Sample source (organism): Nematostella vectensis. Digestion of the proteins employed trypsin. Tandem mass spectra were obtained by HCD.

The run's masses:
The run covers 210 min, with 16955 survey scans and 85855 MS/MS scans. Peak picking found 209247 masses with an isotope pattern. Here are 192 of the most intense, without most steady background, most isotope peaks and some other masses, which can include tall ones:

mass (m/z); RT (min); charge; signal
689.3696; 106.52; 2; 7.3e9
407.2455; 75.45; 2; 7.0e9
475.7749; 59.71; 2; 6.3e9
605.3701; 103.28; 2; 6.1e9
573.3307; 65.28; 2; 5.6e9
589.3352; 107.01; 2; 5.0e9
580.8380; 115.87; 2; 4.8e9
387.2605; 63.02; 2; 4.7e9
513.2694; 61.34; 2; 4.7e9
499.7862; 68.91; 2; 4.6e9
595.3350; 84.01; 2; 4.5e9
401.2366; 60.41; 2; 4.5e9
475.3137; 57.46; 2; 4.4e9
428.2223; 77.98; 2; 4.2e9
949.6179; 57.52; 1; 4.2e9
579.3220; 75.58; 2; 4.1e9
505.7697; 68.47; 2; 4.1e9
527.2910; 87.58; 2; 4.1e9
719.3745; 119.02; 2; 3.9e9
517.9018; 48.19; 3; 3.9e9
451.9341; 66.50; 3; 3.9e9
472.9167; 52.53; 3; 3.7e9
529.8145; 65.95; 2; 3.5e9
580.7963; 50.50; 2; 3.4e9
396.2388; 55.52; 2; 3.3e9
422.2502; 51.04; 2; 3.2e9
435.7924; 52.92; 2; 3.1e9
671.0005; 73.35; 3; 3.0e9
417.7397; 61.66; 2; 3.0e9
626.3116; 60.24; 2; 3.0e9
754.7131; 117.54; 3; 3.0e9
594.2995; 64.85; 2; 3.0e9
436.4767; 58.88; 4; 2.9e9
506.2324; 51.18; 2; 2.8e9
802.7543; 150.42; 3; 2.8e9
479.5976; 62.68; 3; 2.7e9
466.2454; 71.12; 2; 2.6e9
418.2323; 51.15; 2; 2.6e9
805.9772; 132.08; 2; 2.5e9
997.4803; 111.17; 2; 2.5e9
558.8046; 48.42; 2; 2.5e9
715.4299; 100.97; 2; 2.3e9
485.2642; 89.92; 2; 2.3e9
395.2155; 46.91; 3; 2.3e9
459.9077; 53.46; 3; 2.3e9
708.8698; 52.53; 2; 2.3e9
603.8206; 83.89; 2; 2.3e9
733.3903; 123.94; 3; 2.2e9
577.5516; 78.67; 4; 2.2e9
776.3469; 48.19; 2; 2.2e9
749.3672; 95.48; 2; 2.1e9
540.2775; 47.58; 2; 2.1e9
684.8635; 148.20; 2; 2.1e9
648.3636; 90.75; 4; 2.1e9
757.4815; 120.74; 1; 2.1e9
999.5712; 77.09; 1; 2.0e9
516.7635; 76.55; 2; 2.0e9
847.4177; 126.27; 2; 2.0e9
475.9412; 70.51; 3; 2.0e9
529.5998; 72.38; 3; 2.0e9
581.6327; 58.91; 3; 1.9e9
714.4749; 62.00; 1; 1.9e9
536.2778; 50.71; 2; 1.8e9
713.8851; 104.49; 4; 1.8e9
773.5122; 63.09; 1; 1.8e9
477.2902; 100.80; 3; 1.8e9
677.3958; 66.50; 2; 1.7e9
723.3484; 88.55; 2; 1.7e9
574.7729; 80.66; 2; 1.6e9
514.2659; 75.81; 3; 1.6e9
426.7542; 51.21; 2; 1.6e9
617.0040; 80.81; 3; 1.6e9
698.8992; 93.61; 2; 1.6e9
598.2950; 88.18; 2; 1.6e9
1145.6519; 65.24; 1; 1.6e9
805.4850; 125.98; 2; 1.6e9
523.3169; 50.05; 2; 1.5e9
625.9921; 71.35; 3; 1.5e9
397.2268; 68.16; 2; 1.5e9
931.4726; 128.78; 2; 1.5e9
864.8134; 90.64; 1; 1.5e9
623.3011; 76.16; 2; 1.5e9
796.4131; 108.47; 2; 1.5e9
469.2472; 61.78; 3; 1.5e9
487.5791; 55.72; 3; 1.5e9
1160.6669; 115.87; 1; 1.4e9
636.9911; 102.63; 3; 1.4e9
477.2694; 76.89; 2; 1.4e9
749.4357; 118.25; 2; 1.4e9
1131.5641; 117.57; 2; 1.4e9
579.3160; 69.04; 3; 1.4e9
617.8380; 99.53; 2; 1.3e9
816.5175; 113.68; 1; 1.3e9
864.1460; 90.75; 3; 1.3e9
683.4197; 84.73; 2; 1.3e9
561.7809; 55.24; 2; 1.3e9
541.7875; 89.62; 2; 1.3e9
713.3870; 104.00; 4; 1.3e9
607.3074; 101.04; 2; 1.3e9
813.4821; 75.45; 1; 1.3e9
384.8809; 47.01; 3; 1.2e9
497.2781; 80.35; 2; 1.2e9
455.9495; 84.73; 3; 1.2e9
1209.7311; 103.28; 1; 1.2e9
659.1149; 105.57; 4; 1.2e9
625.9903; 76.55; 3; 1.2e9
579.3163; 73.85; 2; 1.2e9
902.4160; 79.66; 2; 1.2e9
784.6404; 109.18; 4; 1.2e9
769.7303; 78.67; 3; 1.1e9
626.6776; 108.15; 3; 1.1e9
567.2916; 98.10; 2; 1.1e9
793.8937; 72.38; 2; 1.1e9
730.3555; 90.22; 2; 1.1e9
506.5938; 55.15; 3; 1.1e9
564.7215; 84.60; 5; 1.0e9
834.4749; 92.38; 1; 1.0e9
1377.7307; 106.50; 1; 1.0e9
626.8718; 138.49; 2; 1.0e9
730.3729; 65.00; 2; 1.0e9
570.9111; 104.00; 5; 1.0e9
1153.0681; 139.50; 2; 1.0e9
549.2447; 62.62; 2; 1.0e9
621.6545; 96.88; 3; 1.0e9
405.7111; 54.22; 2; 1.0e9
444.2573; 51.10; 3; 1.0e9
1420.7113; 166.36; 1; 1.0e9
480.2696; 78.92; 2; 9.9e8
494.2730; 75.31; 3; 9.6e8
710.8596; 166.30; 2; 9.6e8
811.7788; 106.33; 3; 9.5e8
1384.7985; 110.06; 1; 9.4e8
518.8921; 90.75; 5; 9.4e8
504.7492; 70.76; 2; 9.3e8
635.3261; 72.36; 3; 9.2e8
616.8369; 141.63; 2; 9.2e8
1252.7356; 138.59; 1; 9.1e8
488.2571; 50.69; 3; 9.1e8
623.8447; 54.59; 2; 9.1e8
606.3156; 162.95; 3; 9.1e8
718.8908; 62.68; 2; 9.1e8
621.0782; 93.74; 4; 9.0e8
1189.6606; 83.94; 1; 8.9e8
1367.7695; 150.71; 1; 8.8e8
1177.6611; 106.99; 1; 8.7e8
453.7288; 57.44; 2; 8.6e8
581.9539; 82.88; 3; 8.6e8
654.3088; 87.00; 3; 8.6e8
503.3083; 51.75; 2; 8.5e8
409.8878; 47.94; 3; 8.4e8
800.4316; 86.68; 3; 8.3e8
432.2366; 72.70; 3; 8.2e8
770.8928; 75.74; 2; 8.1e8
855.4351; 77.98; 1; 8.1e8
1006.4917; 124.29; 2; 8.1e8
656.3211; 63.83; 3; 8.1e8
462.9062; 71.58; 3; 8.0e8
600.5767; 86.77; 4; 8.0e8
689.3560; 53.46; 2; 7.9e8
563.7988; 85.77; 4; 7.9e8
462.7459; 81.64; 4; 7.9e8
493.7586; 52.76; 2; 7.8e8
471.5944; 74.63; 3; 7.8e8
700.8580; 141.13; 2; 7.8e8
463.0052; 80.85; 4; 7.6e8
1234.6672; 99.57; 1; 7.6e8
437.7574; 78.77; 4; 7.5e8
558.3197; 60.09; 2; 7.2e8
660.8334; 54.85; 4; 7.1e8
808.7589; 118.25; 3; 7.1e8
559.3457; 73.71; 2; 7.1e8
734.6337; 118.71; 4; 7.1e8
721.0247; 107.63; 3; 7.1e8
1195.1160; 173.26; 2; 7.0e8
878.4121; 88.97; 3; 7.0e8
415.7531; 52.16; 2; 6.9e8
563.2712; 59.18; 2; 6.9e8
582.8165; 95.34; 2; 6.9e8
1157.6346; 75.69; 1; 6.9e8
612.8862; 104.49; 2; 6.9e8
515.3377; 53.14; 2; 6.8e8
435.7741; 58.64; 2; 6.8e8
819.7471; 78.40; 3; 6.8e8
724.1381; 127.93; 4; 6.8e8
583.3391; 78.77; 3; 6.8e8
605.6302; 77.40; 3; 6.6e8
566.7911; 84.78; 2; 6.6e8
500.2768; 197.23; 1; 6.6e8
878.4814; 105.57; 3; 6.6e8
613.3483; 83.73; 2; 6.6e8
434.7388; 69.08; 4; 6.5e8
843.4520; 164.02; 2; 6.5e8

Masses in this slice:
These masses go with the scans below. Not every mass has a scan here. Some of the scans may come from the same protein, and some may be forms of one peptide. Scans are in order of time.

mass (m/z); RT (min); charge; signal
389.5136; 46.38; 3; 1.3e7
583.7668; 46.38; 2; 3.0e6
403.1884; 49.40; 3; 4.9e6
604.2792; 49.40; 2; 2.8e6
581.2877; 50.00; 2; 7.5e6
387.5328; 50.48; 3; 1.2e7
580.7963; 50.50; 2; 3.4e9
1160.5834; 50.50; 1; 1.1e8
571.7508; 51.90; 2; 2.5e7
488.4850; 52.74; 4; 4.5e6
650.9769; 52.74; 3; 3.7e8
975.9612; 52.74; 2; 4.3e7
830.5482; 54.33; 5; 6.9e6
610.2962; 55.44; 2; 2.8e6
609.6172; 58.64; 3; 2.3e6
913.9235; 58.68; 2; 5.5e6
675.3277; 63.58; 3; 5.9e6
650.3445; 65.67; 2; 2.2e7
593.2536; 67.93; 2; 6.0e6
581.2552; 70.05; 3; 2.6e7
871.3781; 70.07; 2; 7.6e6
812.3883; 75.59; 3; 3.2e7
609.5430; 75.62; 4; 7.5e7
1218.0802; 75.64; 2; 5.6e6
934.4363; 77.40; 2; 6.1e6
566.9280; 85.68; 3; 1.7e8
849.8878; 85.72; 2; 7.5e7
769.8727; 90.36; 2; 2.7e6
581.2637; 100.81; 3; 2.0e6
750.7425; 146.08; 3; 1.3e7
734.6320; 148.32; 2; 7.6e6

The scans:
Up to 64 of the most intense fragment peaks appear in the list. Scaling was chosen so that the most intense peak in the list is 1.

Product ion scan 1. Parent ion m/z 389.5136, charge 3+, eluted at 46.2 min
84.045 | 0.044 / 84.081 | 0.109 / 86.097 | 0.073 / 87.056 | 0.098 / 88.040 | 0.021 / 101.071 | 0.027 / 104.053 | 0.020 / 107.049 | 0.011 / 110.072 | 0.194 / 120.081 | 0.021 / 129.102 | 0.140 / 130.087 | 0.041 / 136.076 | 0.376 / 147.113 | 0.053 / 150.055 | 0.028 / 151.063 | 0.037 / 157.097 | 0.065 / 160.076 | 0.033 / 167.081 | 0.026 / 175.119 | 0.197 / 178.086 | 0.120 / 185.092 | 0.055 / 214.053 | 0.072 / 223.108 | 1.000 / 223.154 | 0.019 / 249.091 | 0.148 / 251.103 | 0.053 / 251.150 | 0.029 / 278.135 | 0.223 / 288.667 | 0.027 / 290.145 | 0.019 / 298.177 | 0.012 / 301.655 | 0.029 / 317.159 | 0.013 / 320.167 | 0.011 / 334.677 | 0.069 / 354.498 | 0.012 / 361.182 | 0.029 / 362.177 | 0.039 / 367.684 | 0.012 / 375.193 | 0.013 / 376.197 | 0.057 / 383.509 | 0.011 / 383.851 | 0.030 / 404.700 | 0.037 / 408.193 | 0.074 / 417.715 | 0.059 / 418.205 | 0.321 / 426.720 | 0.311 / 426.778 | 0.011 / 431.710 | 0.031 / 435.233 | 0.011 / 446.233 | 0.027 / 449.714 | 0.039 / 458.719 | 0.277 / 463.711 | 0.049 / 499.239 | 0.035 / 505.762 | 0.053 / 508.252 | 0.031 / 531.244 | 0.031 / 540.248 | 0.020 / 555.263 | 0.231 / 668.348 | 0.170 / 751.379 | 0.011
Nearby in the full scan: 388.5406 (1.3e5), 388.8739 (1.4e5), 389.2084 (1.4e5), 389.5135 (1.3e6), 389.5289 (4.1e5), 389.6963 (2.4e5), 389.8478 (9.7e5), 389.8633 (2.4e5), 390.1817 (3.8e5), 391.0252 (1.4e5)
Peak annotations:
- imm. L/I, 86.097
- imm. D, 88.040
- imm. M, 104.053
- imm. H, 110.072
- imm. Y, 136.076
- y1, 175.119
- a2, 223.108
- int(LH-CO), 223.154
- int(TM[Oxidation]), 249.091
- b2, 251.103
- int(LH), 251.150
- y5++, 278.135
- y2, 290.145
- y6++, 334.677
- y3, 361.182
- int(TM[Oxidation]L), 362.177
- y7-CH4SO++, 376.197
- parent-H2O+++, 383.509
- y7++, 408.193
- y4, 418.205
- y8-CH4SO++, 426.720
- y8-H2O++, 449.714
- y8++, 458.719
- y9-CH4SO++, 508.252
- y9-H2O++, 531.244
- y9++, 540.248
- y5, 555.263
- y6, 668.348
- y7-CH4SO, 751.379
Proposed sequence: SYTM[Oxidation]LHGADR
Conf.: confident
Source protein: UMOD/GP2/OIT3-like D8C domain-containing protein (NEMVEDRAFT_v1g200164, A7RPI2)

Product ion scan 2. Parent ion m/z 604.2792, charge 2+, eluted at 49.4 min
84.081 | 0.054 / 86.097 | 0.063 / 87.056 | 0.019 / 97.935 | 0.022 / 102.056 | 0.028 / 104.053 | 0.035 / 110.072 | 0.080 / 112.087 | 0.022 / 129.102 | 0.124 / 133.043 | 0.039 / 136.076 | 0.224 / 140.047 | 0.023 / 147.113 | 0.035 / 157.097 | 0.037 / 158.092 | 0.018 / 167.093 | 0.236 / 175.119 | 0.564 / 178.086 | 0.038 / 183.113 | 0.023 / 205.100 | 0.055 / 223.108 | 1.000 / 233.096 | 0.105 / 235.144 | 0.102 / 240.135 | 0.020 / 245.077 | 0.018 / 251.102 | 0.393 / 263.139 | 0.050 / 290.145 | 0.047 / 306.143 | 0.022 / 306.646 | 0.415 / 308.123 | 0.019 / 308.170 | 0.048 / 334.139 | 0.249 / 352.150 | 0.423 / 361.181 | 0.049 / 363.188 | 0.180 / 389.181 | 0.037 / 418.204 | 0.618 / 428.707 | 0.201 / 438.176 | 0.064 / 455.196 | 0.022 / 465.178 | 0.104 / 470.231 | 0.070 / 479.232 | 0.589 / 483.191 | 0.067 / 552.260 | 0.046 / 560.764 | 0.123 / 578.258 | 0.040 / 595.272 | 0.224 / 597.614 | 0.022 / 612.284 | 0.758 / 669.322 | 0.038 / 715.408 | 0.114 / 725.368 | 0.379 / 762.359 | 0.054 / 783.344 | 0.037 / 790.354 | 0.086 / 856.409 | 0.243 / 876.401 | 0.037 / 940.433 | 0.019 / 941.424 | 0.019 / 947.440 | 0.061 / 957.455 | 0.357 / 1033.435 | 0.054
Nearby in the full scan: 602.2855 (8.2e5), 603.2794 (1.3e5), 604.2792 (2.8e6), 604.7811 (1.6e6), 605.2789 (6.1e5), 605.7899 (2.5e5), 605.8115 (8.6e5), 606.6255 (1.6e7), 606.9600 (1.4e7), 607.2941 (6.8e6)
Relative to scan 1, this peptide measures about 41.02 Da heavier. The peaks in common include scan 1's b2, y1, y2, y3 and y4. Moved by the same mass, divided by the ion's charge: scan 1's y7++ to 428.707, y8++ to 479.232, y9++ to 560.764.
Peak annotations:
- imm. L/I, 86.097
- imm. M, 104.053
- imm. H, 110.072
- imm. R-NH3, 112.087
- imm. Y, 136.076
- y1-NH3, 158.092
- y1, 175.119
- int(TM-CO), 205.100
- a2, 223.108
- int(TM), 233.096
- b2, 251.102
- y2, 290.145
- y5++, 306.646
- int(LH[Carbamidomethyl]), 308.170
- b3-H2O, 334.139
- b3, 352.150
- y3, 361.181
- y6++, 363.188
- y4, 418.204
- y7++, 428.707
- int(H[Carbamidomethyl]GAD), 438.176
- a4, 455.196
- b4-H2O, 465.178
- y8-H2O++, 470.231
- y8++, 479.232
- b4, 483.191
- y9++, 560.764
- b5-H2O, 578.258
- parent-H2O++, 595.272
- y5, 612.284
- y6, 725.368
- a6, 762.359
- b6, 790.354
- y7, 856.409
- y8-NH3, 940.433
- y8, 957.455
- b9, 1033.435
Proposed sequence: SYTMLH[Carbamidomethyl]GADR
Conf.: probable
Source protein: UMOD/GP2/OIT3-like D8C domain-containing protein (NEMVEDRAFT_v1g200164, A7RPI2)

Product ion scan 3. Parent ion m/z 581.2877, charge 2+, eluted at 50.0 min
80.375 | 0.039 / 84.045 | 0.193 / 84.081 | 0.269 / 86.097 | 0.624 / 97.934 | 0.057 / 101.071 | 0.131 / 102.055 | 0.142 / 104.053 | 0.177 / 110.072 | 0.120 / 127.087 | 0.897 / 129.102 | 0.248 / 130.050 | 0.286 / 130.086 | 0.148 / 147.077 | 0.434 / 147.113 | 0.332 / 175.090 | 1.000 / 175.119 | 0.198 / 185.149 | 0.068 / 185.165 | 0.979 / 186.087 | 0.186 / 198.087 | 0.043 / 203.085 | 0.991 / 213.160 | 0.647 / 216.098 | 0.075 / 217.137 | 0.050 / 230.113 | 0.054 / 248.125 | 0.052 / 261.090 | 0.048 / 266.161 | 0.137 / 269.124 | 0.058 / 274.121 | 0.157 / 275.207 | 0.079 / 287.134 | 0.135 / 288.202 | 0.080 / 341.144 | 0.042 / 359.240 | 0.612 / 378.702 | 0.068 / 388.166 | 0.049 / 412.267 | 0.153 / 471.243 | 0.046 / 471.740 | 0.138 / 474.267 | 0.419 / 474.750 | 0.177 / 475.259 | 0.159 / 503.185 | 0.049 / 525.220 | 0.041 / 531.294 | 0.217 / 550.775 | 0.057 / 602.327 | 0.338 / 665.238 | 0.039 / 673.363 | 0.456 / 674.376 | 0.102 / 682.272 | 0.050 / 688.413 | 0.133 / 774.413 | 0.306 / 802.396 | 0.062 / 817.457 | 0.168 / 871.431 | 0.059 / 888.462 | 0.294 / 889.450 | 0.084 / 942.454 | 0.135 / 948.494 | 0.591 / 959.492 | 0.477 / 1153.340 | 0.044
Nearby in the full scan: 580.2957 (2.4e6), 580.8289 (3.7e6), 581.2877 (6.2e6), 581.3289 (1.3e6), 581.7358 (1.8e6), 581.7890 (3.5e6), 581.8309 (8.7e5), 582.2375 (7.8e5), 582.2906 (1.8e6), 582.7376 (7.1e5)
Peak annotations:
- imm. Q-NH3, 84.045
- imm. L/I, 86.097
- imm. Q, 101.071
- imm. M, 104.053
- a2, 175.090
- y1, 175.119
- int(AN), 186.087
- int(NT-H2O), 198.087
- b2, 203.085
- int(NT), 216.098
- int(ANT-H2O), 269.124
- b3, 274.121
- int(ANT), 287.134
- y2, 288.202
- y3, 359.240
- y7-H2O++, 378.702
- b4, 388.166
- y9-H2O++, 471.243
- y9-NH3++, 471.740
- y4, 474.267
- y5, 602.327
- y6, 673.363
- y7, 774.413
- y8-NH3, 871.431
- y8, 888.462
- y9-NH3, 942.454
- y9, 959.492
Proposed sequence: AMANTAQN[Deamidated]ALR
Conf.: confident
Source protein: UMOD/GP2/OIT3-like D8C domain-containing protein (NEMVEDRAFT_v1g200164, A7RPI2)

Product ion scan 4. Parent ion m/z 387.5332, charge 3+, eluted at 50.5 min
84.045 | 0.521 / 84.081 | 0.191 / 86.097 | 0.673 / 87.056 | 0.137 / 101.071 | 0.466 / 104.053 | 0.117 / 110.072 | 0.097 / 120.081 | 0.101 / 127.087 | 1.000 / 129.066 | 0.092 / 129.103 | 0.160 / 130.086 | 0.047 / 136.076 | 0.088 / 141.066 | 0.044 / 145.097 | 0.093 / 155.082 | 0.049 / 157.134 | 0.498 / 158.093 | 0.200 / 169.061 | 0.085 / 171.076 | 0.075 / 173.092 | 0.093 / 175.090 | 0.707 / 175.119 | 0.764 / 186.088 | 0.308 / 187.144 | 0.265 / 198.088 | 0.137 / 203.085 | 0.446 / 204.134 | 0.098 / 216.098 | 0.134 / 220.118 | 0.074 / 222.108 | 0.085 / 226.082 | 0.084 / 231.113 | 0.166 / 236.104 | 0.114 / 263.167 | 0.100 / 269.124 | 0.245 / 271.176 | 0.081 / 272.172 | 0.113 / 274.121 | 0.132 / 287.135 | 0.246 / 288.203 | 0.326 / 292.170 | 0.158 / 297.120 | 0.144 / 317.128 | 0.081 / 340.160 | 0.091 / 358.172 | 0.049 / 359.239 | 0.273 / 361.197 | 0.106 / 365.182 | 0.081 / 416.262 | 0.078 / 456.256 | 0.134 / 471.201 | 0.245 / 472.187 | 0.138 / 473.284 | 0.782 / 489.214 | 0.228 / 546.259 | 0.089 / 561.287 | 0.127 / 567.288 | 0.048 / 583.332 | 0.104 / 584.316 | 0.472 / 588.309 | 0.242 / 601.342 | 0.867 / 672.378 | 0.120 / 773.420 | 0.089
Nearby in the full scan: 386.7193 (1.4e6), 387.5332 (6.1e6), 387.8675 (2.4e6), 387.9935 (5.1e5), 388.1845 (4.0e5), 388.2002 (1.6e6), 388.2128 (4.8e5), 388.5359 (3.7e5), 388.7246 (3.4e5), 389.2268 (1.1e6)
Against scan 3, the neutral mass is about 0.98 Da lighter. Recurring here: that scan's b2, b3, y1, y2 and y3. Moved by the same mass: scan 3's y4 to 473.284, y5 to 601.342, y6 to 672.378, y7 to 773.420.
Peak annotations:
- imm. Q-NH3, 84.045
- imm. L/I, 86.097
- imm. N, 87.056
- imm. Q, 101.071
- imm. M, 104.053
- int(TA-CO), 145.097
- int(TA-H2O), 155.082
- y1-NH3, 158.093
- int(TA), 173.092
- a2, 175.090
- y1, 175.119
- int(AN), 186.088
- int(NT-H2O), 198.088
- b2, 203.085
- int(NT), 216.098
- int(ANT-H2O), 269.124
- y2-NH3, 271.176
- b3, 274.121
- int(ANT), 287.135
- y2, 288.203
- int(MAN), 317.128
- int(ANTA), 358.172
- y3, 359.239
- y4-NH3, 456.256
- b5-H2O, 471.201
- b5-NH3, 472.187
- y4, 473.284
- b5, 489.214
- y5-NH3, 584.316
- y5, 601.342
- y6, 672.378
- y7, 773.420
Proposed sequence: AMANTAQNALR
Conf.: confident
Source protein: UMOD/GP2/OIT3-like D8C domain-containing protein (NEMVEDRAFT_v1g200164, A7RPI2)

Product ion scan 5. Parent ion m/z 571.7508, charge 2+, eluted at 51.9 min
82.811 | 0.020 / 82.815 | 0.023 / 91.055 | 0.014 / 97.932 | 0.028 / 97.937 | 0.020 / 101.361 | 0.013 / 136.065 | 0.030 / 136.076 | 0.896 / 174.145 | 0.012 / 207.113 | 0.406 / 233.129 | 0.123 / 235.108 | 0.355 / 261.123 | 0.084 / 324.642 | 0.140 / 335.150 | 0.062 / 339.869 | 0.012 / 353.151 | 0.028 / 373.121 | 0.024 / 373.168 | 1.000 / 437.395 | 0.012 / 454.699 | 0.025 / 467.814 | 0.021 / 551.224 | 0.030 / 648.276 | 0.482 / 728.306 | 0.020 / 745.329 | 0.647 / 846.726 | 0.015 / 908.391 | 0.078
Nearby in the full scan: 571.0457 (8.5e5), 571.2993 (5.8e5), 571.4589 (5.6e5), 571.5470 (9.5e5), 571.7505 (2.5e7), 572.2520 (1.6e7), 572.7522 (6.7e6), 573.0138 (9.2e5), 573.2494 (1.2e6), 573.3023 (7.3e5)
Peak annotations:
- imm. Y, 136.076
- a2, 207.113
- int(YP-CO), 233.129
- b2, 235.108
- int(YP), 261.123
- y5++, 324.642
- y2, 335.150
- y6++, 373.168
- y7++, 454.699
- y4, 551.224
- y5, 648.276
- y6-NH3, 728.306
- y6, 745.329
- y7, 908.391
Proposed sequence: AYYPPSEC[Carbamidomethyl]R
Conf.: confident
Source protein: UMOD/GP2/OIT3-like D8C domain-containing protein (NEMVEDRAFT_v1g200164, A7RPI2)

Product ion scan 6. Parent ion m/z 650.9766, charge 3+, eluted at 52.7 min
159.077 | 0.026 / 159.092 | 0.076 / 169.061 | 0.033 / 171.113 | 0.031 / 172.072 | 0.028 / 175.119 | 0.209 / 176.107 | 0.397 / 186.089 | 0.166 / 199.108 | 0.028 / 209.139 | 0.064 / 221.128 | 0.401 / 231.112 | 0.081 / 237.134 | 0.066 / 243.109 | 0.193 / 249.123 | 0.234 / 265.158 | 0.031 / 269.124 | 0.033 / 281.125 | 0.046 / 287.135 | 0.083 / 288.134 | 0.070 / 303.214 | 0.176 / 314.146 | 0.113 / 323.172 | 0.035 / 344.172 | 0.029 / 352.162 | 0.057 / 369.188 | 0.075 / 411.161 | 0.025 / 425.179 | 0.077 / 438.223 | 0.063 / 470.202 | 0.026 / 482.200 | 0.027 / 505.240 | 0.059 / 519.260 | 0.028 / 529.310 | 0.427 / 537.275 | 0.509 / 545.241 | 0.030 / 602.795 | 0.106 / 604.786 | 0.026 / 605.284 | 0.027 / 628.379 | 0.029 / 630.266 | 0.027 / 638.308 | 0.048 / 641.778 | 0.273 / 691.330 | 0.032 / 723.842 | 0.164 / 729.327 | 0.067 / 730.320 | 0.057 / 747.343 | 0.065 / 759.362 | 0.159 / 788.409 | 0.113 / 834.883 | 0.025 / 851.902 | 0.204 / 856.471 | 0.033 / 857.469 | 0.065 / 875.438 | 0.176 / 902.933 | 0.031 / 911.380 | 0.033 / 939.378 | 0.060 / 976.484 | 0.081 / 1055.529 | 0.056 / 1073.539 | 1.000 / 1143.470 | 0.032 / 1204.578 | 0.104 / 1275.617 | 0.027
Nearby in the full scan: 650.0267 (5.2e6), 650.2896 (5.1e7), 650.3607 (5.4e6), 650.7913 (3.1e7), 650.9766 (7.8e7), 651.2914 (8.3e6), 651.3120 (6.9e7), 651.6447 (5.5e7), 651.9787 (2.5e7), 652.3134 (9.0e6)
Peak annotations:
- int(TG), 159.077
- int(PT-CO), 171.113
- int(GN), 172.072
- y1, 175.119
- int(GQ), 186.089
- int(PT), 199.108
- a2, 221.128
- b2-H2O, 231.112
- int(AGN), 243.109
- b2, 249.123
- y4++, 265.158
- int(TGQ-H2O), 269.124
- int(TGQ), 287.135
- b3-H2O, 288.134
- y2, 303.214
- int(GQAG), 314.146
- y7++, 438.223
- b5, 505.240
- y4, 529.310
- y9++, 537.275
- int(PTSC[Carbamidomethyl]V), 545.241
- y10++, 602.795
- y5, 628.379
- y11++, 638.308
- y13++, 723.842
- b8-H2O, 729.327
- b8-NH3, 730.320
- b8, 747.343
- y14++, 759.362
- y6, 788.409
- y16++, 851.902
- y7, 875.438
- y8, 976.484
- y9-H2O, 1055.529
- y9, 1073.539
- y10, 1204.578
- y11, 1275.617
Proposed sequence: FTGQAGNAMPTSC[Carbamidomethyl]VPEKR
Conf.: confident
Source protein: a variant or close relative of UMOD/GP2/OIT3-like D8C domain-containing protein (NEMVEDRAFT_v1g200164, A7RPI2)

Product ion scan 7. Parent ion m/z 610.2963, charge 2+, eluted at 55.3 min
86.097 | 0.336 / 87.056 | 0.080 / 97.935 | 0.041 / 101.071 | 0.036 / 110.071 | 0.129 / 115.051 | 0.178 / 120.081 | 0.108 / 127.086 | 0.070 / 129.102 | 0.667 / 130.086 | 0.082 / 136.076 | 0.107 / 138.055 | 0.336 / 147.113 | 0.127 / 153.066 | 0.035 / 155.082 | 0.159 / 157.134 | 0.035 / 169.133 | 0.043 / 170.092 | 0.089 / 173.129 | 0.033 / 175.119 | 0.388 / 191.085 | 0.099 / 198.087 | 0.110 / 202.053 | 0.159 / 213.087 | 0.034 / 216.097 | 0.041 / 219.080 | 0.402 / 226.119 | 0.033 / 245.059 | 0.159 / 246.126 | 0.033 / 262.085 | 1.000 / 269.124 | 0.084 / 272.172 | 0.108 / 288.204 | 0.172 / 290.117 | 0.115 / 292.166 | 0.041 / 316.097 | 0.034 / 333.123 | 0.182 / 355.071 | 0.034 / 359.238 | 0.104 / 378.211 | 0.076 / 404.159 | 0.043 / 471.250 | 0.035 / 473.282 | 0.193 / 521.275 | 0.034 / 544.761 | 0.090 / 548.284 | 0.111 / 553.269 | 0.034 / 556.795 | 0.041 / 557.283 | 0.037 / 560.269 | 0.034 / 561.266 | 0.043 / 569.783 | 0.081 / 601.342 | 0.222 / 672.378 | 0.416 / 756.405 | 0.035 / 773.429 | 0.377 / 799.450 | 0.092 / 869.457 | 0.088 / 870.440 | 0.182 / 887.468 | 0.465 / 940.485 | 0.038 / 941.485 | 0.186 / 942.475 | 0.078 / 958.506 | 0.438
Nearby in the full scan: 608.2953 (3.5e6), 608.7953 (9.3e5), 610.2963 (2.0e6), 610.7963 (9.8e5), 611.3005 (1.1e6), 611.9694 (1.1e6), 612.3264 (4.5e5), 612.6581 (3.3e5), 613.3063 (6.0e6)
Against scan 4, this peptide measures about 59.00 Da heavier. Shared peaks include scan 4's y1, y2, y3, y4, y5, y6 and y7. Moved by the same mass: that scan's b2 to 262.085, b3 to 333.123.
Peak annotations:
- imm. L/I, 86.097
- a1, 87.056
- imm. Q, 101.071
- b1, 115.051
- y1, 175.119
- int(M[Oxidation]A-CO), 191.085
- b2-CH4SO, 198.087
- int(NT), 216.097
- int(M[Oxidation]A), 219.080
- b2, 262.085
- b3-CH4SO, 269.124
- y2, 288.204
- b3, 333.123
- y3, 359.238
- y7-H2O++, 378.211
- y4, 473.282
- y10-CH4SO++, 521.275
- y10-NH3++, 544.761
- y10++, 553.269
- y5, 601.342
- y6, 672.378
- y7-NH3, 756.405
- y7, 773.429
- y8-H2O, 869.457
- y8-NH3, 870.440
- y8, 887.468
- y9-NH3, 941.485
- y9, 958.506
Proposed sequence: [Carbamyl]-AM[Oxidation]ANTAQNALR
Conf.: likely
Source protein: UMOD/GP2/OIT3-like D8C domain-containing protein (NEMVEDRAFT_v1g200164, A7RPI2), if the peptide is right

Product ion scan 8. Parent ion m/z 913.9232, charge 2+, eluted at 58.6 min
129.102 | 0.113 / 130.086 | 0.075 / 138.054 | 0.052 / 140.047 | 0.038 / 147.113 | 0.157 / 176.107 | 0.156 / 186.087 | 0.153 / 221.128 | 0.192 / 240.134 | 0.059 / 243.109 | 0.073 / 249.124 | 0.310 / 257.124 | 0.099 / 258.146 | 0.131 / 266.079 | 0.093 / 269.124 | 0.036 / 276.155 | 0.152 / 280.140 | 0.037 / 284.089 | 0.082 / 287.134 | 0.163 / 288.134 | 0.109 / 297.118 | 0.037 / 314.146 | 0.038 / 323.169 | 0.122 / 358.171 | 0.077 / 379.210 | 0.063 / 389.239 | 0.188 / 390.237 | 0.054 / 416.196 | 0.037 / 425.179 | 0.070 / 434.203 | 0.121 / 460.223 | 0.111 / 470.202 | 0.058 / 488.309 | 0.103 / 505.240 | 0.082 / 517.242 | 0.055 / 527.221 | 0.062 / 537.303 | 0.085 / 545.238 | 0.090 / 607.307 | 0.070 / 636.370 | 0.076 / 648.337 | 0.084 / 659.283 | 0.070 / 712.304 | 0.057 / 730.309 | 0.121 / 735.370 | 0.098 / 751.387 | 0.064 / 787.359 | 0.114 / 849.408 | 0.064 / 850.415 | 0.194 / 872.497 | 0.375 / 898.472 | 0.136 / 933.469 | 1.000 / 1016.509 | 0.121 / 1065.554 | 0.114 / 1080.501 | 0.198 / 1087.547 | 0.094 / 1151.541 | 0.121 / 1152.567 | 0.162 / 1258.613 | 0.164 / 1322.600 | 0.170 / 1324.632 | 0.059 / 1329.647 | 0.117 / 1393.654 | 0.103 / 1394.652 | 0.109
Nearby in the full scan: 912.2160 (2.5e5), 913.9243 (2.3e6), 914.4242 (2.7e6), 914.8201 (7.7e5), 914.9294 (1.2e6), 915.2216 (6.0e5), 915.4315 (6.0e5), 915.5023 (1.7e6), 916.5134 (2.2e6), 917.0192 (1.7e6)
Peak annotations:
- y1-H2O, 129.102
- y1-NH3, 130.086
- y1, 147.113
- int(GQ), 186.087
- a2, 221.128
- int(AGN), 243.109
- b2, 249.124
- int(GQA), 257.124
- y2-H2O, 258.146
- int(TGQ-H2O), 269.124
- y2, 276.155
- int(TGQ), 287.134
- b3-H2O, 288.134
- int(GQAG), 314.146
- int(TGQA), 358.171
- y3, 389.239
- b4-H2O, 416.196
- b4, 434.203
- int(SC[Carbamidomethyl]VL), 460.223
- y4, 488.309
- b5, 505.240
- b6-NH3, 545.238
- y5, 648.337
- b7-NH3, 659.283
- b8-NH3, 730.309
- y6, 735.370
- y8, 933.469
- y9-CH4SO, 1016.509
- y9, 1080.501
- y10-CH4SO, 1087.547
- y10, 1151.541
- y12-CH4SO, 1258.613
- y12, 1322.600
- y13-CH4SO, 1329.647
- y13, 1393.654
- y13 isotope, 1394.652
Proposed sequence: FTGQAGNAM[Oxidation]PTSC[Carbamidomethyl]VLEK
Conf.: confident
Source protein: UMOD/GP2/OIT3-like D8C domain-containing protein (NEMVEDRAFT_v1g200164, A7RPI2)

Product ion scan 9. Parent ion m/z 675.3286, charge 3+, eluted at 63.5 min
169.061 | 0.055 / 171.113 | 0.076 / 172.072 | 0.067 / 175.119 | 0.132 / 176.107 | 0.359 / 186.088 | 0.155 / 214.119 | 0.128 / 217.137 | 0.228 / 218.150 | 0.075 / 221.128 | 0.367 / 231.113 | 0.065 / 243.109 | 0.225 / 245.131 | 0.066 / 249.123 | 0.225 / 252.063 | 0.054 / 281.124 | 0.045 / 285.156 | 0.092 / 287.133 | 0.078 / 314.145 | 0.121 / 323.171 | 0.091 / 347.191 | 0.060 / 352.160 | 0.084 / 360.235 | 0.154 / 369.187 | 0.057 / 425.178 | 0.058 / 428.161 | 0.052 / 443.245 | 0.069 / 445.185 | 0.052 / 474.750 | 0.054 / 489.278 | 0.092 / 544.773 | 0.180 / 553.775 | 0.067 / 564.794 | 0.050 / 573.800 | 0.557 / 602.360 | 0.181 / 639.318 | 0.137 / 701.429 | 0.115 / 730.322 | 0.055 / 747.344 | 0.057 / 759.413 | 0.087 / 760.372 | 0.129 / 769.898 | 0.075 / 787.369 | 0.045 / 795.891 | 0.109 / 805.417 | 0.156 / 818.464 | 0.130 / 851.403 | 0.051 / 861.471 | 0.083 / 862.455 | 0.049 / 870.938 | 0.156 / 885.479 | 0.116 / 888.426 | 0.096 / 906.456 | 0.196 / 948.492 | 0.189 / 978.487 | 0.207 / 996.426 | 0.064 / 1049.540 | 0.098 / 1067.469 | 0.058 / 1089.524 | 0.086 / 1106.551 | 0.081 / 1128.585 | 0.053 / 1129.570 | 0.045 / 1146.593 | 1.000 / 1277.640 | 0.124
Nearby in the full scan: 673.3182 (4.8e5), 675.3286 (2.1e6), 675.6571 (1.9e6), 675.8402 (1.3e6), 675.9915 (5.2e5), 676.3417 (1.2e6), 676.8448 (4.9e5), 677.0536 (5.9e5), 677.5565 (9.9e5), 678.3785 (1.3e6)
Peak annotations:
- int(GN), 172.072
- y1, 175.119
- int(GQ), 186.088
- a2, 221.128
- b2-H2O, 231.113
- int(AGN), 243.109
- b2, 249.123
- int(TGQ), 287.133
- int(GQAG), 314.145
- y2, 360.235
- y7++, 474.750
- y3, 489.278
- y9-H2O++, 564.794
- y9++, 573.800
- y4, 602.360
- y10++, 639.318
- y5, 701.429
- b8-NH3, 730.322
- b8, 747.344
- y13++, 760.372
- y14-NH3++, 787.369
- y14++, 795.891
- y15-NH3++, 851.403
- y16++, 888.426
- y7, 948.492
- y8, 1049.540
- y9-H2O, 1128.585
- y9-NH3, 1129.570
- y9, 1146.593
- y10, 1277.640
Proposed sequence: FTGQAGNAMPTSC[Carbamidomethyl]VLEK[Carbamidomethyl]R
Conf.: probable
Source protein: UMOD/GP2/OIT3-like D8C domain-containing protein (NEMVEDRAFT_v1g200164, A7RPI2)

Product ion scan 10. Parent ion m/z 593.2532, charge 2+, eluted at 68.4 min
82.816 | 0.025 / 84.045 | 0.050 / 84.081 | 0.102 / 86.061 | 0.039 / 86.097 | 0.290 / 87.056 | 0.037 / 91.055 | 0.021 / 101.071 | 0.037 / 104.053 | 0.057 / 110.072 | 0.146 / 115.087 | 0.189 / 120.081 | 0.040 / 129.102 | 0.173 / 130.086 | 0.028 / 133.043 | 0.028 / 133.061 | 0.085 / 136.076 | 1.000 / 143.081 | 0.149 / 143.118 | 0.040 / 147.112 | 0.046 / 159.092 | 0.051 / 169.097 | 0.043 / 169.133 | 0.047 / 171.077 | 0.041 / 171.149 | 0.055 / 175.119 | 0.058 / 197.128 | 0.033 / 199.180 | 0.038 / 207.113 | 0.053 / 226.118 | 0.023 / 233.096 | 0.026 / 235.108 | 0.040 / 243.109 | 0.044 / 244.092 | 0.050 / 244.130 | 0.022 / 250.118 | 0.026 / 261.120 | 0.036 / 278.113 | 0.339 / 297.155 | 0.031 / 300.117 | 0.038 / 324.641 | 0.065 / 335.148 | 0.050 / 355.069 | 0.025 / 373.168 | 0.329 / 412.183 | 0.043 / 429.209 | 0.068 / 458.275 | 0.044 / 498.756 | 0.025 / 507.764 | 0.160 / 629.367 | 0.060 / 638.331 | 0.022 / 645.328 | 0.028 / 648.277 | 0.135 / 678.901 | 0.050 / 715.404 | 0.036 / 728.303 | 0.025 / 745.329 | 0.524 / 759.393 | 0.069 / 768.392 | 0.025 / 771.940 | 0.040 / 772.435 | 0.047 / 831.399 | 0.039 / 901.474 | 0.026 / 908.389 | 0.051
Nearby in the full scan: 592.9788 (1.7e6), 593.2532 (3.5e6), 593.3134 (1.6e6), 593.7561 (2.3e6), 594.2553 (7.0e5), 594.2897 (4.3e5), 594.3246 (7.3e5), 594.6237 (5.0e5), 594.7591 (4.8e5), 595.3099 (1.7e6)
Compared with scan 5, this peptide measures about 43.00 Da heavier. Recurring here: scan 5's y2, y5, y5++, y6, y6++ and y7. Shifted by that mass: scan 5's b2 to 278.113.
Peak annotations:
- imm. E-H2O, 84.045
- a1, 87.056
- imm. C(cam), 133.043
- imm. Y, 136.076
- y1, 175.119
- a2, 250.118
- b2, 278.113
- y5++, 324.641
- y2, 335.148
- y6++, 373.168
- y5, 648.277
- y6-NH3, 728.303
- y6, 745.329
- y7, 908.389
Proposed sequence: [Carbamyl]-AYYPPSEC[Carbamidomethyl]R
Conf.: probable
Source protein: UMOD/GP2/OIT3-like D8C domain-containing protein (NEMVEDRAFT_v1g200164, A7RPI2)

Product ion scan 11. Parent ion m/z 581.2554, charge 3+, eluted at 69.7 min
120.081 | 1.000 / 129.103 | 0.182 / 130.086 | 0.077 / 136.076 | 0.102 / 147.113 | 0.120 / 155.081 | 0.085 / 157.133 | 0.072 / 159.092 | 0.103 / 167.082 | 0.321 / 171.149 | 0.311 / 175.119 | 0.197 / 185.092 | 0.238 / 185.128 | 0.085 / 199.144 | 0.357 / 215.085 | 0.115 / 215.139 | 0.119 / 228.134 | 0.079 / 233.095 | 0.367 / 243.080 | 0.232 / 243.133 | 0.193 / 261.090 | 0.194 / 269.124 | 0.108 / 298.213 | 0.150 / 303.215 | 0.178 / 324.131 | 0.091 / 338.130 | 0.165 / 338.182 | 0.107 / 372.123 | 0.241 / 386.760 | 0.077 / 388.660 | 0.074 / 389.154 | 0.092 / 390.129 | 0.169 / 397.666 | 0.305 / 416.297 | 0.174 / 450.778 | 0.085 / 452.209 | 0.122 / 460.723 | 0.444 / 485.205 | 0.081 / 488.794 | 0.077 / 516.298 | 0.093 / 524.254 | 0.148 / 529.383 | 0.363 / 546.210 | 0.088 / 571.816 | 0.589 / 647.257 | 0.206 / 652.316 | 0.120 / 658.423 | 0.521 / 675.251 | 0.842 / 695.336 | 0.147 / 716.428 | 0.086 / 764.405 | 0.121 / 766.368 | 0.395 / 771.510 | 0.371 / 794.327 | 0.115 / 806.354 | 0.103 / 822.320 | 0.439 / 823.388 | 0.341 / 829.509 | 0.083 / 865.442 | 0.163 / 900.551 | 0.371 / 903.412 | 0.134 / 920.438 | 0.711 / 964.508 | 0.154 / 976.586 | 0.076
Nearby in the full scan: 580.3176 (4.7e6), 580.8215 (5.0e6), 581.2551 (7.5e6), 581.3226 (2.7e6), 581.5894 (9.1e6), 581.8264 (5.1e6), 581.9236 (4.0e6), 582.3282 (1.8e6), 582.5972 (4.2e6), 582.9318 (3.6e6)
Peak annotations:
- imm. F, 120.081
- imm. Y, 136.076
- imm. W, 159.092
- y1, 175.119
- int(PGN), 269.124
- b5++, 338.130
- y2, 338.182
- y7-NH3++, 452.209
- y7++, 460.723
- b4, 546.210
- a5, 647.257
- y4, 652.316
- b5, 675.251
- y5, 766.368
- a6, 794.327
- y6-NH3, 806.354
- b6, 822.320
- y6, 823.388
- y7-NH3, 903.412
- y7, 920.438
Proposed sequence: C[Carbamidomethyl]DRNEFPGNQWYR
Conf.: confident
Source protein: a variant or close relative of UMOD/GP2/OIT3-like D8C domain-containing protein (NEMVEDRAFT_v1g200164, A7RPI2)

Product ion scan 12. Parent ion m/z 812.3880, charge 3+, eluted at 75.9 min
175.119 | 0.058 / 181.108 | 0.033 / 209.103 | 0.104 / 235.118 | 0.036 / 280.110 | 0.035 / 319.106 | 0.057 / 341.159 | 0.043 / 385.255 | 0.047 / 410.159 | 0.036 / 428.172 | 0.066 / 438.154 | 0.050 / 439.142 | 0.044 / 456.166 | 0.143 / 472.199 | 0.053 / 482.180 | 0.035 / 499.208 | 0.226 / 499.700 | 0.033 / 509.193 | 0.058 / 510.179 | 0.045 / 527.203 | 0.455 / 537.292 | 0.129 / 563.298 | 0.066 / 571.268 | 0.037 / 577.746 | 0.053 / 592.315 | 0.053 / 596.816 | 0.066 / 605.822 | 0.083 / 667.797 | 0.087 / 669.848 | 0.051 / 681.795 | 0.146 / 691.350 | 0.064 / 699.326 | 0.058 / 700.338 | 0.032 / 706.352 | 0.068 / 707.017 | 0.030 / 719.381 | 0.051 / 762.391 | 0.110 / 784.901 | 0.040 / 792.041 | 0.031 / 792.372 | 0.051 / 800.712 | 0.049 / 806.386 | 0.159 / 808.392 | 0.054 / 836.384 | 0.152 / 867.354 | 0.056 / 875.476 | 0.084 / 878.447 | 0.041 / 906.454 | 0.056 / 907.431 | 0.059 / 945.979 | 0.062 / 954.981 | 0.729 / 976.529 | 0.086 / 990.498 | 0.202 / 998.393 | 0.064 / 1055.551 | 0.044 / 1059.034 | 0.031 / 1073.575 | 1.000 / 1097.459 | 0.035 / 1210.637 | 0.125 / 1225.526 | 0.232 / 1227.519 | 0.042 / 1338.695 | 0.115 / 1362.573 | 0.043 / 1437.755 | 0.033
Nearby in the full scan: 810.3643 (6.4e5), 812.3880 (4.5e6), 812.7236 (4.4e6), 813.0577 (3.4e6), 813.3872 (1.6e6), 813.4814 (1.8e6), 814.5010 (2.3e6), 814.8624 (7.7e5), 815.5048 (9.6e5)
Peak annotations:
- y1, 175.119
- int(HA-CO), 181.108
- int(HA), 209.103
- int(HP), 235.118
- b3, 319.106
- int(PGW), 341.159
- a4, 428.172
- b4-H2O, 438.154
- b4, 456.166
- int(PGWM), 472.199
- a5, 499.208
- b9++, 499.700
- b5-H2O, 509.193
- b5, 527.203
- y10++, 537.292
- y5, 563.298
- int(PGWMV), 571.268
- b11++, 577.746
- y11-H2O++, 596.816
- y11++, 605.822
- y13++, 669.848
- b13++, 681.795
- y6, 691.350
- y20+++, 706.352
- y14++, 719.381
- y7, 762.391
- y15++, 784.901
- parent-H2O+++, 806.386
- b8, 867.354
- y8, 875.476
- y17++, 906.454
- y18-H2O++, 945.979
- y18++, 954.981
- y9, 976.529
- y19++, 990.498
- b9, 998.393
- y10-H2O, 1055.551
- y20++, 1059.034
- y10, 1073.575
- b10, 1097.459
- y11, 1210.637
- b12, 1225.526
- y13, 1338.695
- b13, 1362.573
- y14, 1437.755
Proposed sequence: C[Carbamidomethyl]GTHAPGWMVGAHPTLAQGMVTR
Conf.: confident
Source protein: a variant or close relative of UMOD/GP2/OIT3-like D8C domain-containing protein (NEMVEDRAFT_v1g200164, A7RPI2)

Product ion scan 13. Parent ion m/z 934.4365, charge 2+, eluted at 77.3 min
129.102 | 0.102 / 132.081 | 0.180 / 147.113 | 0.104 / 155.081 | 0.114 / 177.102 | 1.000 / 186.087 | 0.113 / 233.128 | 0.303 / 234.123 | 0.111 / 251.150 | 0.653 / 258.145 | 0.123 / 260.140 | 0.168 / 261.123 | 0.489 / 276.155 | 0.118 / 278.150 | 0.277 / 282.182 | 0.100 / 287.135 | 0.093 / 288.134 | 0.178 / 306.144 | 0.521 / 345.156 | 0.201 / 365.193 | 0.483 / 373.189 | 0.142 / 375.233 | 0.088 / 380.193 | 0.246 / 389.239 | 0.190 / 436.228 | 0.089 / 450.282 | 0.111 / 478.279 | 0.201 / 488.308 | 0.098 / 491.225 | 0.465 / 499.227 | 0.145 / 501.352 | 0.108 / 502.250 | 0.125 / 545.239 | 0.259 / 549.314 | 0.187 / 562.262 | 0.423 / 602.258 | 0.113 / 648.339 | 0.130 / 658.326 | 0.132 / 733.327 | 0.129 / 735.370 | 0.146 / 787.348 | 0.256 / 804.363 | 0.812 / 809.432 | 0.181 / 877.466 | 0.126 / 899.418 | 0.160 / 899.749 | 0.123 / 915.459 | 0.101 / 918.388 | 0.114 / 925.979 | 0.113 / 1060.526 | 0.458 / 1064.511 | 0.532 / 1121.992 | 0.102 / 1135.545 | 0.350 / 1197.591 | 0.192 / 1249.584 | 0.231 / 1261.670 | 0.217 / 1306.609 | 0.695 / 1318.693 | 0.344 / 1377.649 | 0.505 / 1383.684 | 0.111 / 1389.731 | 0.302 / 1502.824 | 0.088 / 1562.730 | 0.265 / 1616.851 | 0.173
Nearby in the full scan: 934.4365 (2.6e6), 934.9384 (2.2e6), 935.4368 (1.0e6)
Relative to scan 8, this peptide measures about 41.03 Da heavier. The peaks in common include scan 8's y1, y2, y3, y4, y5 and y6.
Peak annotations:
- y1-H2O, 129.102
- y1, 147.113
- a1, 177.102
- int(GQ), 186.087
- y2-H2O, 258.145
- y2, 276.155
- a2, 278.150
- int(TGQ), 287.135
- b2-H2O, 288.134
- b2, 306.144
- b3-H2O, 345.156
- int(C[Carbamidomethyl]VL), 373.189
- y3, 389.239
- y4, 488.308
- b4, 491.225
- b5-NH3, 545.239
- b5, 562.262
- b6-NH3, 602.258
- y5, 648.339
- int(PTSC[Carbamidomethyl]VL), 658.326
- b7, 733.327
- y6, 735.370
- b8, 804.363
- y8-H2O, 915.459
- y9, 1064.511
- y10, 1135.545
- y11, 1249.584
- y12, 1306.609
- y13, 1377.649
- y15, 1562.730
Proposed sequence: [Carbamidomethyl]-FTGQAGNAMPTSC[Carbamidomethyl]VLEK
Conf.: possible
Source protein: UMOD/GP2/OIT3-like D8C domain-containing protein (NEMVEDRAFT_v1g200164, A7RPI2), if the peptide is right

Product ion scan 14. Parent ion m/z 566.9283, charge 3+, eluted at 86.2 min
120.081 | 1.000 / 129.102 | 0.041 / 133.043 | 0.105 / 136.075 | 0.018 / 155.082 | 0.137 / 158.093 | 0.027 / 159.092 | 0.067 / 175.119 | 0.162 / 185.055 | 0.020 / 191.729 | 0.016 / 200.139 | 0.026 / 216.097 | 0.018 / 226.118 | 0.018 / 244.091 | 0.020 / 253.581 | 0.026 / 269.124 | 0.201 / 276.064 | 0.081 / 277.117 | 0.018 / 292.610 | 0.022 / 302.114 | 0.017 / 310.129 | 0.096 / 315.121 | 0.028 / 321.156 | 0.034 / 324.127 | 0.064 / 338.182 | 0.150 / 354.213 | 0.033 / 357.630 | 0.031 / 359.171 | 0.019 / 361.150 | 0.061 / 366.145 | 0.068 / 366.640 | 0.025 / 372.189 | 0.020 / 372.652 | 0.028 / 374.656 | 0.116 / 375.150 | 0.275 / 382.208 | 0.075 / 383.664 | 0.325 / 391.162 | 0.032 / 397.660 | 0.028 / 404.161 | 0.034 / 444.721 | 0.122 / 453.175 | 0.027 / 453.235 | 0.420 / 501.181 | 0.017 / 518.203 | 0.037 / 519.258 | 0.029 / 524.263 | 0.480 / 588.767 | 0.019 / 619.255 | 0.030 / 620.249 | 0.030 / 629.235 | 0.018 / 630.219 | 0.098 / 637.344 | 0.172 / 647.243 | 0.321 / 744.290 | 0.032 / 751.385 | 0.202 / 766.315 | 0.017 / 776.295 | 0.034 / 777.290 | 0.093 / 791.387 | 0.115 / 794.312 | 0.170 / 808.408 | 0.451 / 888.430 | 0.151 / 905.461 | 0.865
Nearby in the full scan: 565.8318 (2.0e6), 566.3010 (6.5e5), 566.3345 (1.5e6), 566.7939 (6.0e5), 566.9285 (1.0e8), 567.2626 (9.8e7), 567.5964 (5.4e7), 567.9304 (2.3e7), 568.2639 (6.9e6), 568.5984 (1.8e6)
Peak annotations:
- imm. F, 120.081
- a1, 133.043
- imm. Y, 136.075
- int(PG), 155.082
- y1-NH3, 158.093
- imm. W, 159.092
- y1, 175.119
- int(NE-CO), 216.097
- int(NE), 244.091
- int(PGN), 269.124
- b2, 276.064
- int(EF), 277.117
- b5-H2O++, 315.121
- y2-NH3, 321.156
- b5++, 324.127
- y2, 338.182
- int(KNE), 372.189
- int(PGNL), 382.208
- int(NEF), 391.162
- b6++, 397.660
- b3, 404.161
- y7-NH3++, 444.721
- y7++, 453.235
- b4-NH3, 501.181
- b4, 518.203
- int(KNEF), 519.258
- y3, 524.263
- b5-H2O, 629.235
- b5-NH3, 630.219
- y4, 637.344
- b5, 647.243
- y5, 751.385
- a6, 766.315
- b6-H2O, 776.295
- b6-NH3, 777.290
- y6-NH3, 791.387
- b6, 794.312
- y6, 808.408
- y7-NH3, 888.430
- y7, 905.461
Proposed sequence: C[Carbamidomethyl]DKNEFPGNLWYR
Conf.: confident
Source protein: UMOD/GP2/OIT3-like D8C domain-containing protein (NEMVEDRAFT_v1g200164, A7RPI2)

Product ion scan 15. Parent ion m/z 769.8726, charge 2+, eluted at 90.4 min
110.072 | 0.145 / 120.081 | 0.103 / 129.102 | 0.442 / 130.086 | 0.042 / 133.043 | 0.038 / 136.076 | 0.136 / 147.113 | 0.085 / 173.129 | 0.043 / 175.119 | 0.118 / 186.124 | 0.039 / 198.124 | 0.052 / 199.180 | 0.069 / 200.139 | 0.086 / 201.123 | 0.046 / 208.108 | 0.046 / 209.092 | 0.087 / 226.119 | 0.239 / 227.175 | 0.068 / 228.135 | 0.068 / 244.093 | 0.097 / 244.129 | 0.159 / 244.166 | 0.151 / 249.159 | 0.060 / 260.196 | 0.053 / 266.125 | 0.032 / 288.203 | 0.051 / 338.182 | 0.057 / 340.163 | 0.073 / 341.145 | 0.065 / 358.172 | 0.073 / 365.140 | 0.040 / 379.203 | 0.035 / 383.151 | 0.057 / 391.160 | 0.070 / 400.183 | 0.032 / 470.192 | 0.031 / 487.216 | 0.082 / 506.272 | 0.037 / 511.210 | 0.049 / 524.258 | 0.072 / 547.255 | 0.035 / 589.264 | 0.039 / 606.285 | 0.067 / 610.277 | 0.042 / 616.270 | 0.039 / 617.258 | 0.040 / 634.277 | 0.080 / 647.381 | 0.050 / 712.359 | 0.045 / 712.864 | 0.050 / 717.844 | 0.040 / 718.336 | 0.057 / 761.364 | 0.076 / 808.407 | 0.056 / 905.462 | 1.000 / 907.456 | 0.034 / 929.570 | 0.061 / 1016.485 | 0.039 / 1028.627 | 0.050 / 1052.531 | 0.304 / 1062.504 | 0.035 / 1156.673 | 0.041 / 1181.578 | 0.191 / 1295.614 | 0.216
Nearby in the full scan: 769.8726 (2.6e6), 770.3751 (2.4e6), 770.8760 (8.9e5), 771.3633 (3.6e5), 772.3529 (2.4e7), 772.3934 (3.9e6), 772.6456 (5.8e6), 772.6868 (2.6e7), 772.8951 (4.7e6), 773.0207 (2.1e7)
Compared with scan 14, the neutral mass is about 160.03 Da lighter. Recurring here: that scan's y1, y2, y3, y6 and y7. Shifted by that mass: that scan's b3 to 244.129 (b2 here), b4 to 358.172 (b3 here), b5 to 487.216 (b4 here), b6 to 634.277 (b5 here).
Peak annotations:
- imm. F, 120.081
- imm. Y, 136.076
- y1, 175.119
- int(NL-CO), 200.139
- b2-H2O, 226.119
- int(NL), 228.135
- int(NE), 244.093
- b2, 244.129
- y2, 338.182
- b3-H2O, 340.163
- b3-NH3, 341.145
- b3, 358.172
- int(NEF), 391.160
- b4-NH3, 470.192
- b4, 487.216
- y3, 524.258
- a5, 606.285
- b5-H2O, 616.270
- b5-NH3, 617.258
- b5, 634.277
- y11++, 712.359
- y11++ isotope, 712.864
- parent-NH3++, 761.364
- y6, 808.407
- y7, 905.462
- y8, 1052.531
- y9, 1181.578
- y10, 1295.614
Proposed sequence: DKNEFPGNLWYR
Conf.: confident
Source protein: UMOD/GP2/OIT3-like D8C domain-containing protein (NEMVEDRAFT_v1g200164, A7RPI2)

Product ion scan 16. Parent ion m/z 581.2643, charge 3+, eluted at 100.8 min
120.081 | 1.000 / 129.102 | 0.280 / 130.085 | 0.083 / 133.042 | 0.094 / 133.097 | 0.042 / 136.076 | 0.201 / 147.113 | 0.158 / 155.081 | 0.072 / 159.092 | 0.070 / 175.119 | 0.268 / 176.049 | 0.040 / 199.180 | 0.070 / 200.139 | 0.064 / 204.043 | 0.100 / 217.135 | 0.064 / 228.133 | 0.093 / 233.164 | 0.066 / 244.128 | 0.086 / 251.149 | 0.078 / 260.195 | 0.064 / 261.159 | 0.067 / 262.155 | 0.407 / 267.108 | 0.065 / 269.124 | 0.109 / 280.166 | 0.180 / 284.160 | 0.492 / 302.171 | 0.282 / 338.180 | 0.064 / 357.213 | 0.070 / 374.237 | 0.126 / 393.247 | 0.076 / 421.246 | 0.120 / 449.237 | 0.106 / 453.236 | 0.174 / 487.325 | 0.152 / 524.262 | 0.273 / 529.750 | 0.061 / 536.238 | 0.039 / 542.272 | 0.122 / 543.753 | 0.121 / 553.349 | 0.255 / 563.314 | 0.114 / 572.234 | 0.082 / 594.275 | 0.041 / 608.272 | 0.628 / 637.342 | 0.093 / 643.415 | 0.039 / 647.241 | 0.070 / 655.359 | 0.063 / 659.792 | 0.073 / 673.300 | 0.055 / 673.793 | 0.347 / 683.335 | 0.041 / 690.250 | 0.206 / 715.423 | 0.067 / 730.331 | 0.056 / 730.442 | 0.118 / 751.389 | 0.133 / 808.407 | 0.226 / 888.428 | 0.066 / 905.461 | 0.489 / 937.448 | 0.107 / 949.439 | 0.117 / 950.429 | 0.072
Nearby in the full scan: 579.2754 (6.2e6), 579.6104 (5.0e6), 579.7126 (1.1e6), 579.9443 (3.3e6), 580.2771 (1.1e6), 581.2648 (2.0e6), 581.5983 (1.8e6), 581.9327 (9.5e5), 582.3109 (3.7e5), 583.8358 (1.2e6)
Compared with scan 14, the neutral mass is about 43.01 Da heavier. The peaks in common include that scan's y1, y2, y3, y4, y5, y6, y7 and y7++. Moved by the same mass: scan 14's b5 to 690.250.
Peak annotations:
- imm. F, 120.081
- imm. C(cam), 133.042
- imm. Y, 136.076
- imm. W, 159.092
- y1, 175.119
- a1, 176.049
- b1, 204.043
- int(PGN), 269.124
- y2, 338.180
- y7++, 453.236
- y3, 524.262
- y4, 637.342
- b5, 690.250
- y5, 751.389
- y6, 808.407
- y7-NH3, 888.428
- y7, 905.461
Proposed sequence: [Carbamyl]-C[Carbamidomethyl]DKNEFPGNLWYR
Conf.: probable
Source protein: UMOD/GP2/OIT3-like D8C domain-containing protein (NEMVEDRAFT_v1g200164, A7RPI2)

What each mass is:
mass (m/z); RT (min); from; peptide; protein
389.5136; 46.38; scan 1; SYTM[Oxidation]LHGADR; UMOD/GP2/OIT3-like D8C domain-containing protein (A7RPI2)
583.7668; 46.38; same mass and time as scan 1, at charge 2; SYTM[Oxidation]LHGADR; UMOD/GP2/OIT3-like D8C domain-containing protein (A7RPI2)
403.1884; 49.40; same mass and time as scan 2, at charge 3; SYTMLH[Carbamidomethyl]GADR; UMOD/GP2/OIT3-like D8C domain-containing protein (A7RPI2)
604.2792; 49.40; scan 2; SYTMLH[Carbamidomethyl]GADR; UMOD/GP2/OIT3-like D8C domain-containing protein (A7RPI2)
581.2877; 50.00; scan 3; AMANTAQN[Deamidated]ALR; UMOD/GP2/OIT3-like D8C domain-containing protein (A7RPI2)
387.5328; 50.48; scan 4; AMANTAQNALR; UMOD/GP2/OIT3-like D8C domain-containing protein (A7RPI2)
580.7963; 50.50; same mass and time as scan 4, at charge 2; AMANTAQNALR; UMOD/GP2/OIT3-like D8C domain-containing protein (A7RPI2)
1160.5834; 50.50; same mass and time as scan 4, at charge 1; AMANTAQNALR; UMOD/GP2/OIT3-like D8C domain-containing protein (A7RPI2)
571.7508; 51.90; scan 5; AYYPPSEC[Carbamidomethyl]R; UMOD/GP2/OIT3-like D8C domain-containing protein (A7RPI2)
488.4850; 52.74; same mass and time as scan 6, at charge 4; FTGQAGNAMPTSC[Carbamidomethyl]VPEKR; a variant or close relative of UMOD/GP2/OIT3-like D8C domain-containing protein (A7RPI2)
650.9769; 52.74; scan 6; FTGQAGNAMPTSC[Carbamidomethyl]VPEKR; a variant or close relative of UMOD/GP2/OIT3-like D8C domain-containing protein (A7RPI2)
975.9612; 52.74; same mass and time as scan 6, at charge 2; FTGQAGNAMPTSC[Carbamidomethyl]VPEKR; a variant or close relative of UMOD/GP2/OIT3-like D8C domain-containing protein (A7RPI2)
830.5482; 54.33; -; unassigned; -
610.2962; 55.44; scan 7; [Carbamyl]-AM[Oxidation]ANTAQNALR (uncertain); UMOD/GP2/OIT3-like D8C domain-containing protein (A7RPI2), if the peptide is right
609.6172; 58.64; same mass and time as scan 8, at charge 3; FTGQAGNAM[Oxidation]PTSC[Carbamidomethyl]VLEK; UMOD/GP2/OIT3-like D8C domain-containing protein (A7RPI2)
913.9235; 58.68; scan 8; FTGQAGNAM[Oxidation]PTSC[Carbamidomethyl]VLEK; UMOD/GP2/OIT3-like D8C domain-containing protein (A7RPI2)
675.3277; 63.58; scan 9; FTGQAGNAMPTSC[Carbamidomethyl]VLEK[Carbamidomethyl]R; UMOD/GP2/OIT3-like D8C domain-containing protein (A7RPI2)
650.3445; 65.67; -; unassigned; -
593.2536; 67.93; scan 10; [Carbamyl]-AYYPPSEC[Carbamidomethyl]R; UMOD/GP2/OIT3-like D8C domain-containing protein (A7RPI2)
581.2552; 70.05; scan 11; C[Carbamidomethyl]DRNEFPGNQWYR; a variant or close relative of UMOD/GP2/OIT3-like D8C domain-containing protein (A7RPI2)
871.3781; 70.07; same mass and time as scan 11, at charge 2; C[Carbamidomethyl]DRNEFPGNQWYR; a variant or close relative of UMOD/GP2/OIT3-like D8C domain-containing protein (A7RPI2)
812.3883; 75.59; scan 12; C[Carbamidomethyl]GTHAPGWMVGAHPTLAQGMVTR; a variant or close relative of UMOD/GP2/OIT3-like D8C domain-containing protein (A7RPI2)
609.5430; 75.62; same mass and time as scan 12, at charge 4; C[Carbamidomethyl]GTHAPGWMVGAHPTLAQGMVTR; a variant or close relative of UMOD/GP2/OIT3-like D8C domain-containing protein (A7RPI2)
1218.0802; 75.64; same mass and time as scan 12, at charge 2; C[Carbamidomethyl]GTHAPGWMVGAHPTLAQGMVTR; a variant or close relative of UMOD/GP2/OIT3-like D8C domain-containing protein (A7RPI2)
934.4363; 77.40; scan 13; [Carbamidomethyl]-FTGQAGNAMPTSC[Carbamidomethyl]VLEK (uncertain); UMOD/GP2/OIT3-like D8C domain-containing protein (A7RPI2), if the peptide is right
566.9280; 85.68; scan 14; C[Carbamidomethyl]DKNEFPGNLWYR; UMOD/GP2/OIT3-like D8C domain-containing protein (A7RPI2)
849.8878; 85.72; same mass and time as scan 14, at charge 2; C[Carbamidomethyl]DKNEFPGNLWYR; UMOD/GP2/OIT3-like D8C domain-containing protein (A7RPI2)
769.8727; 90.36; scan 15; DKNEFPGNLWYR; UMOD/GP2/OIT3-like D8C domain-containing protein (A7RPI2)
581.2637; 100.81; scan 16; [Carbamyl]-C[Carbamidomethyl]DKNEFPGNLWYR; UMOD/GP2/OIT3-like D8C domain-containing protein (A7RPI2)
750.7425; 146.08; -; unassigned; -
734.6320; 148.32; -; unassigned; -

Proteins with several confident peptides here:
- Scans 1, 2, 3, 4, 5, 6, 8, 9, 10, 11, 12, 14, 15 and 16: 10 peptides of UMOD/GP2/OIT3-like D8C domain-containing protein (NEMVEDRAFT_v1g200164, A7RPI2) or of its close relatives. Scans 7 and 13 may belong here too.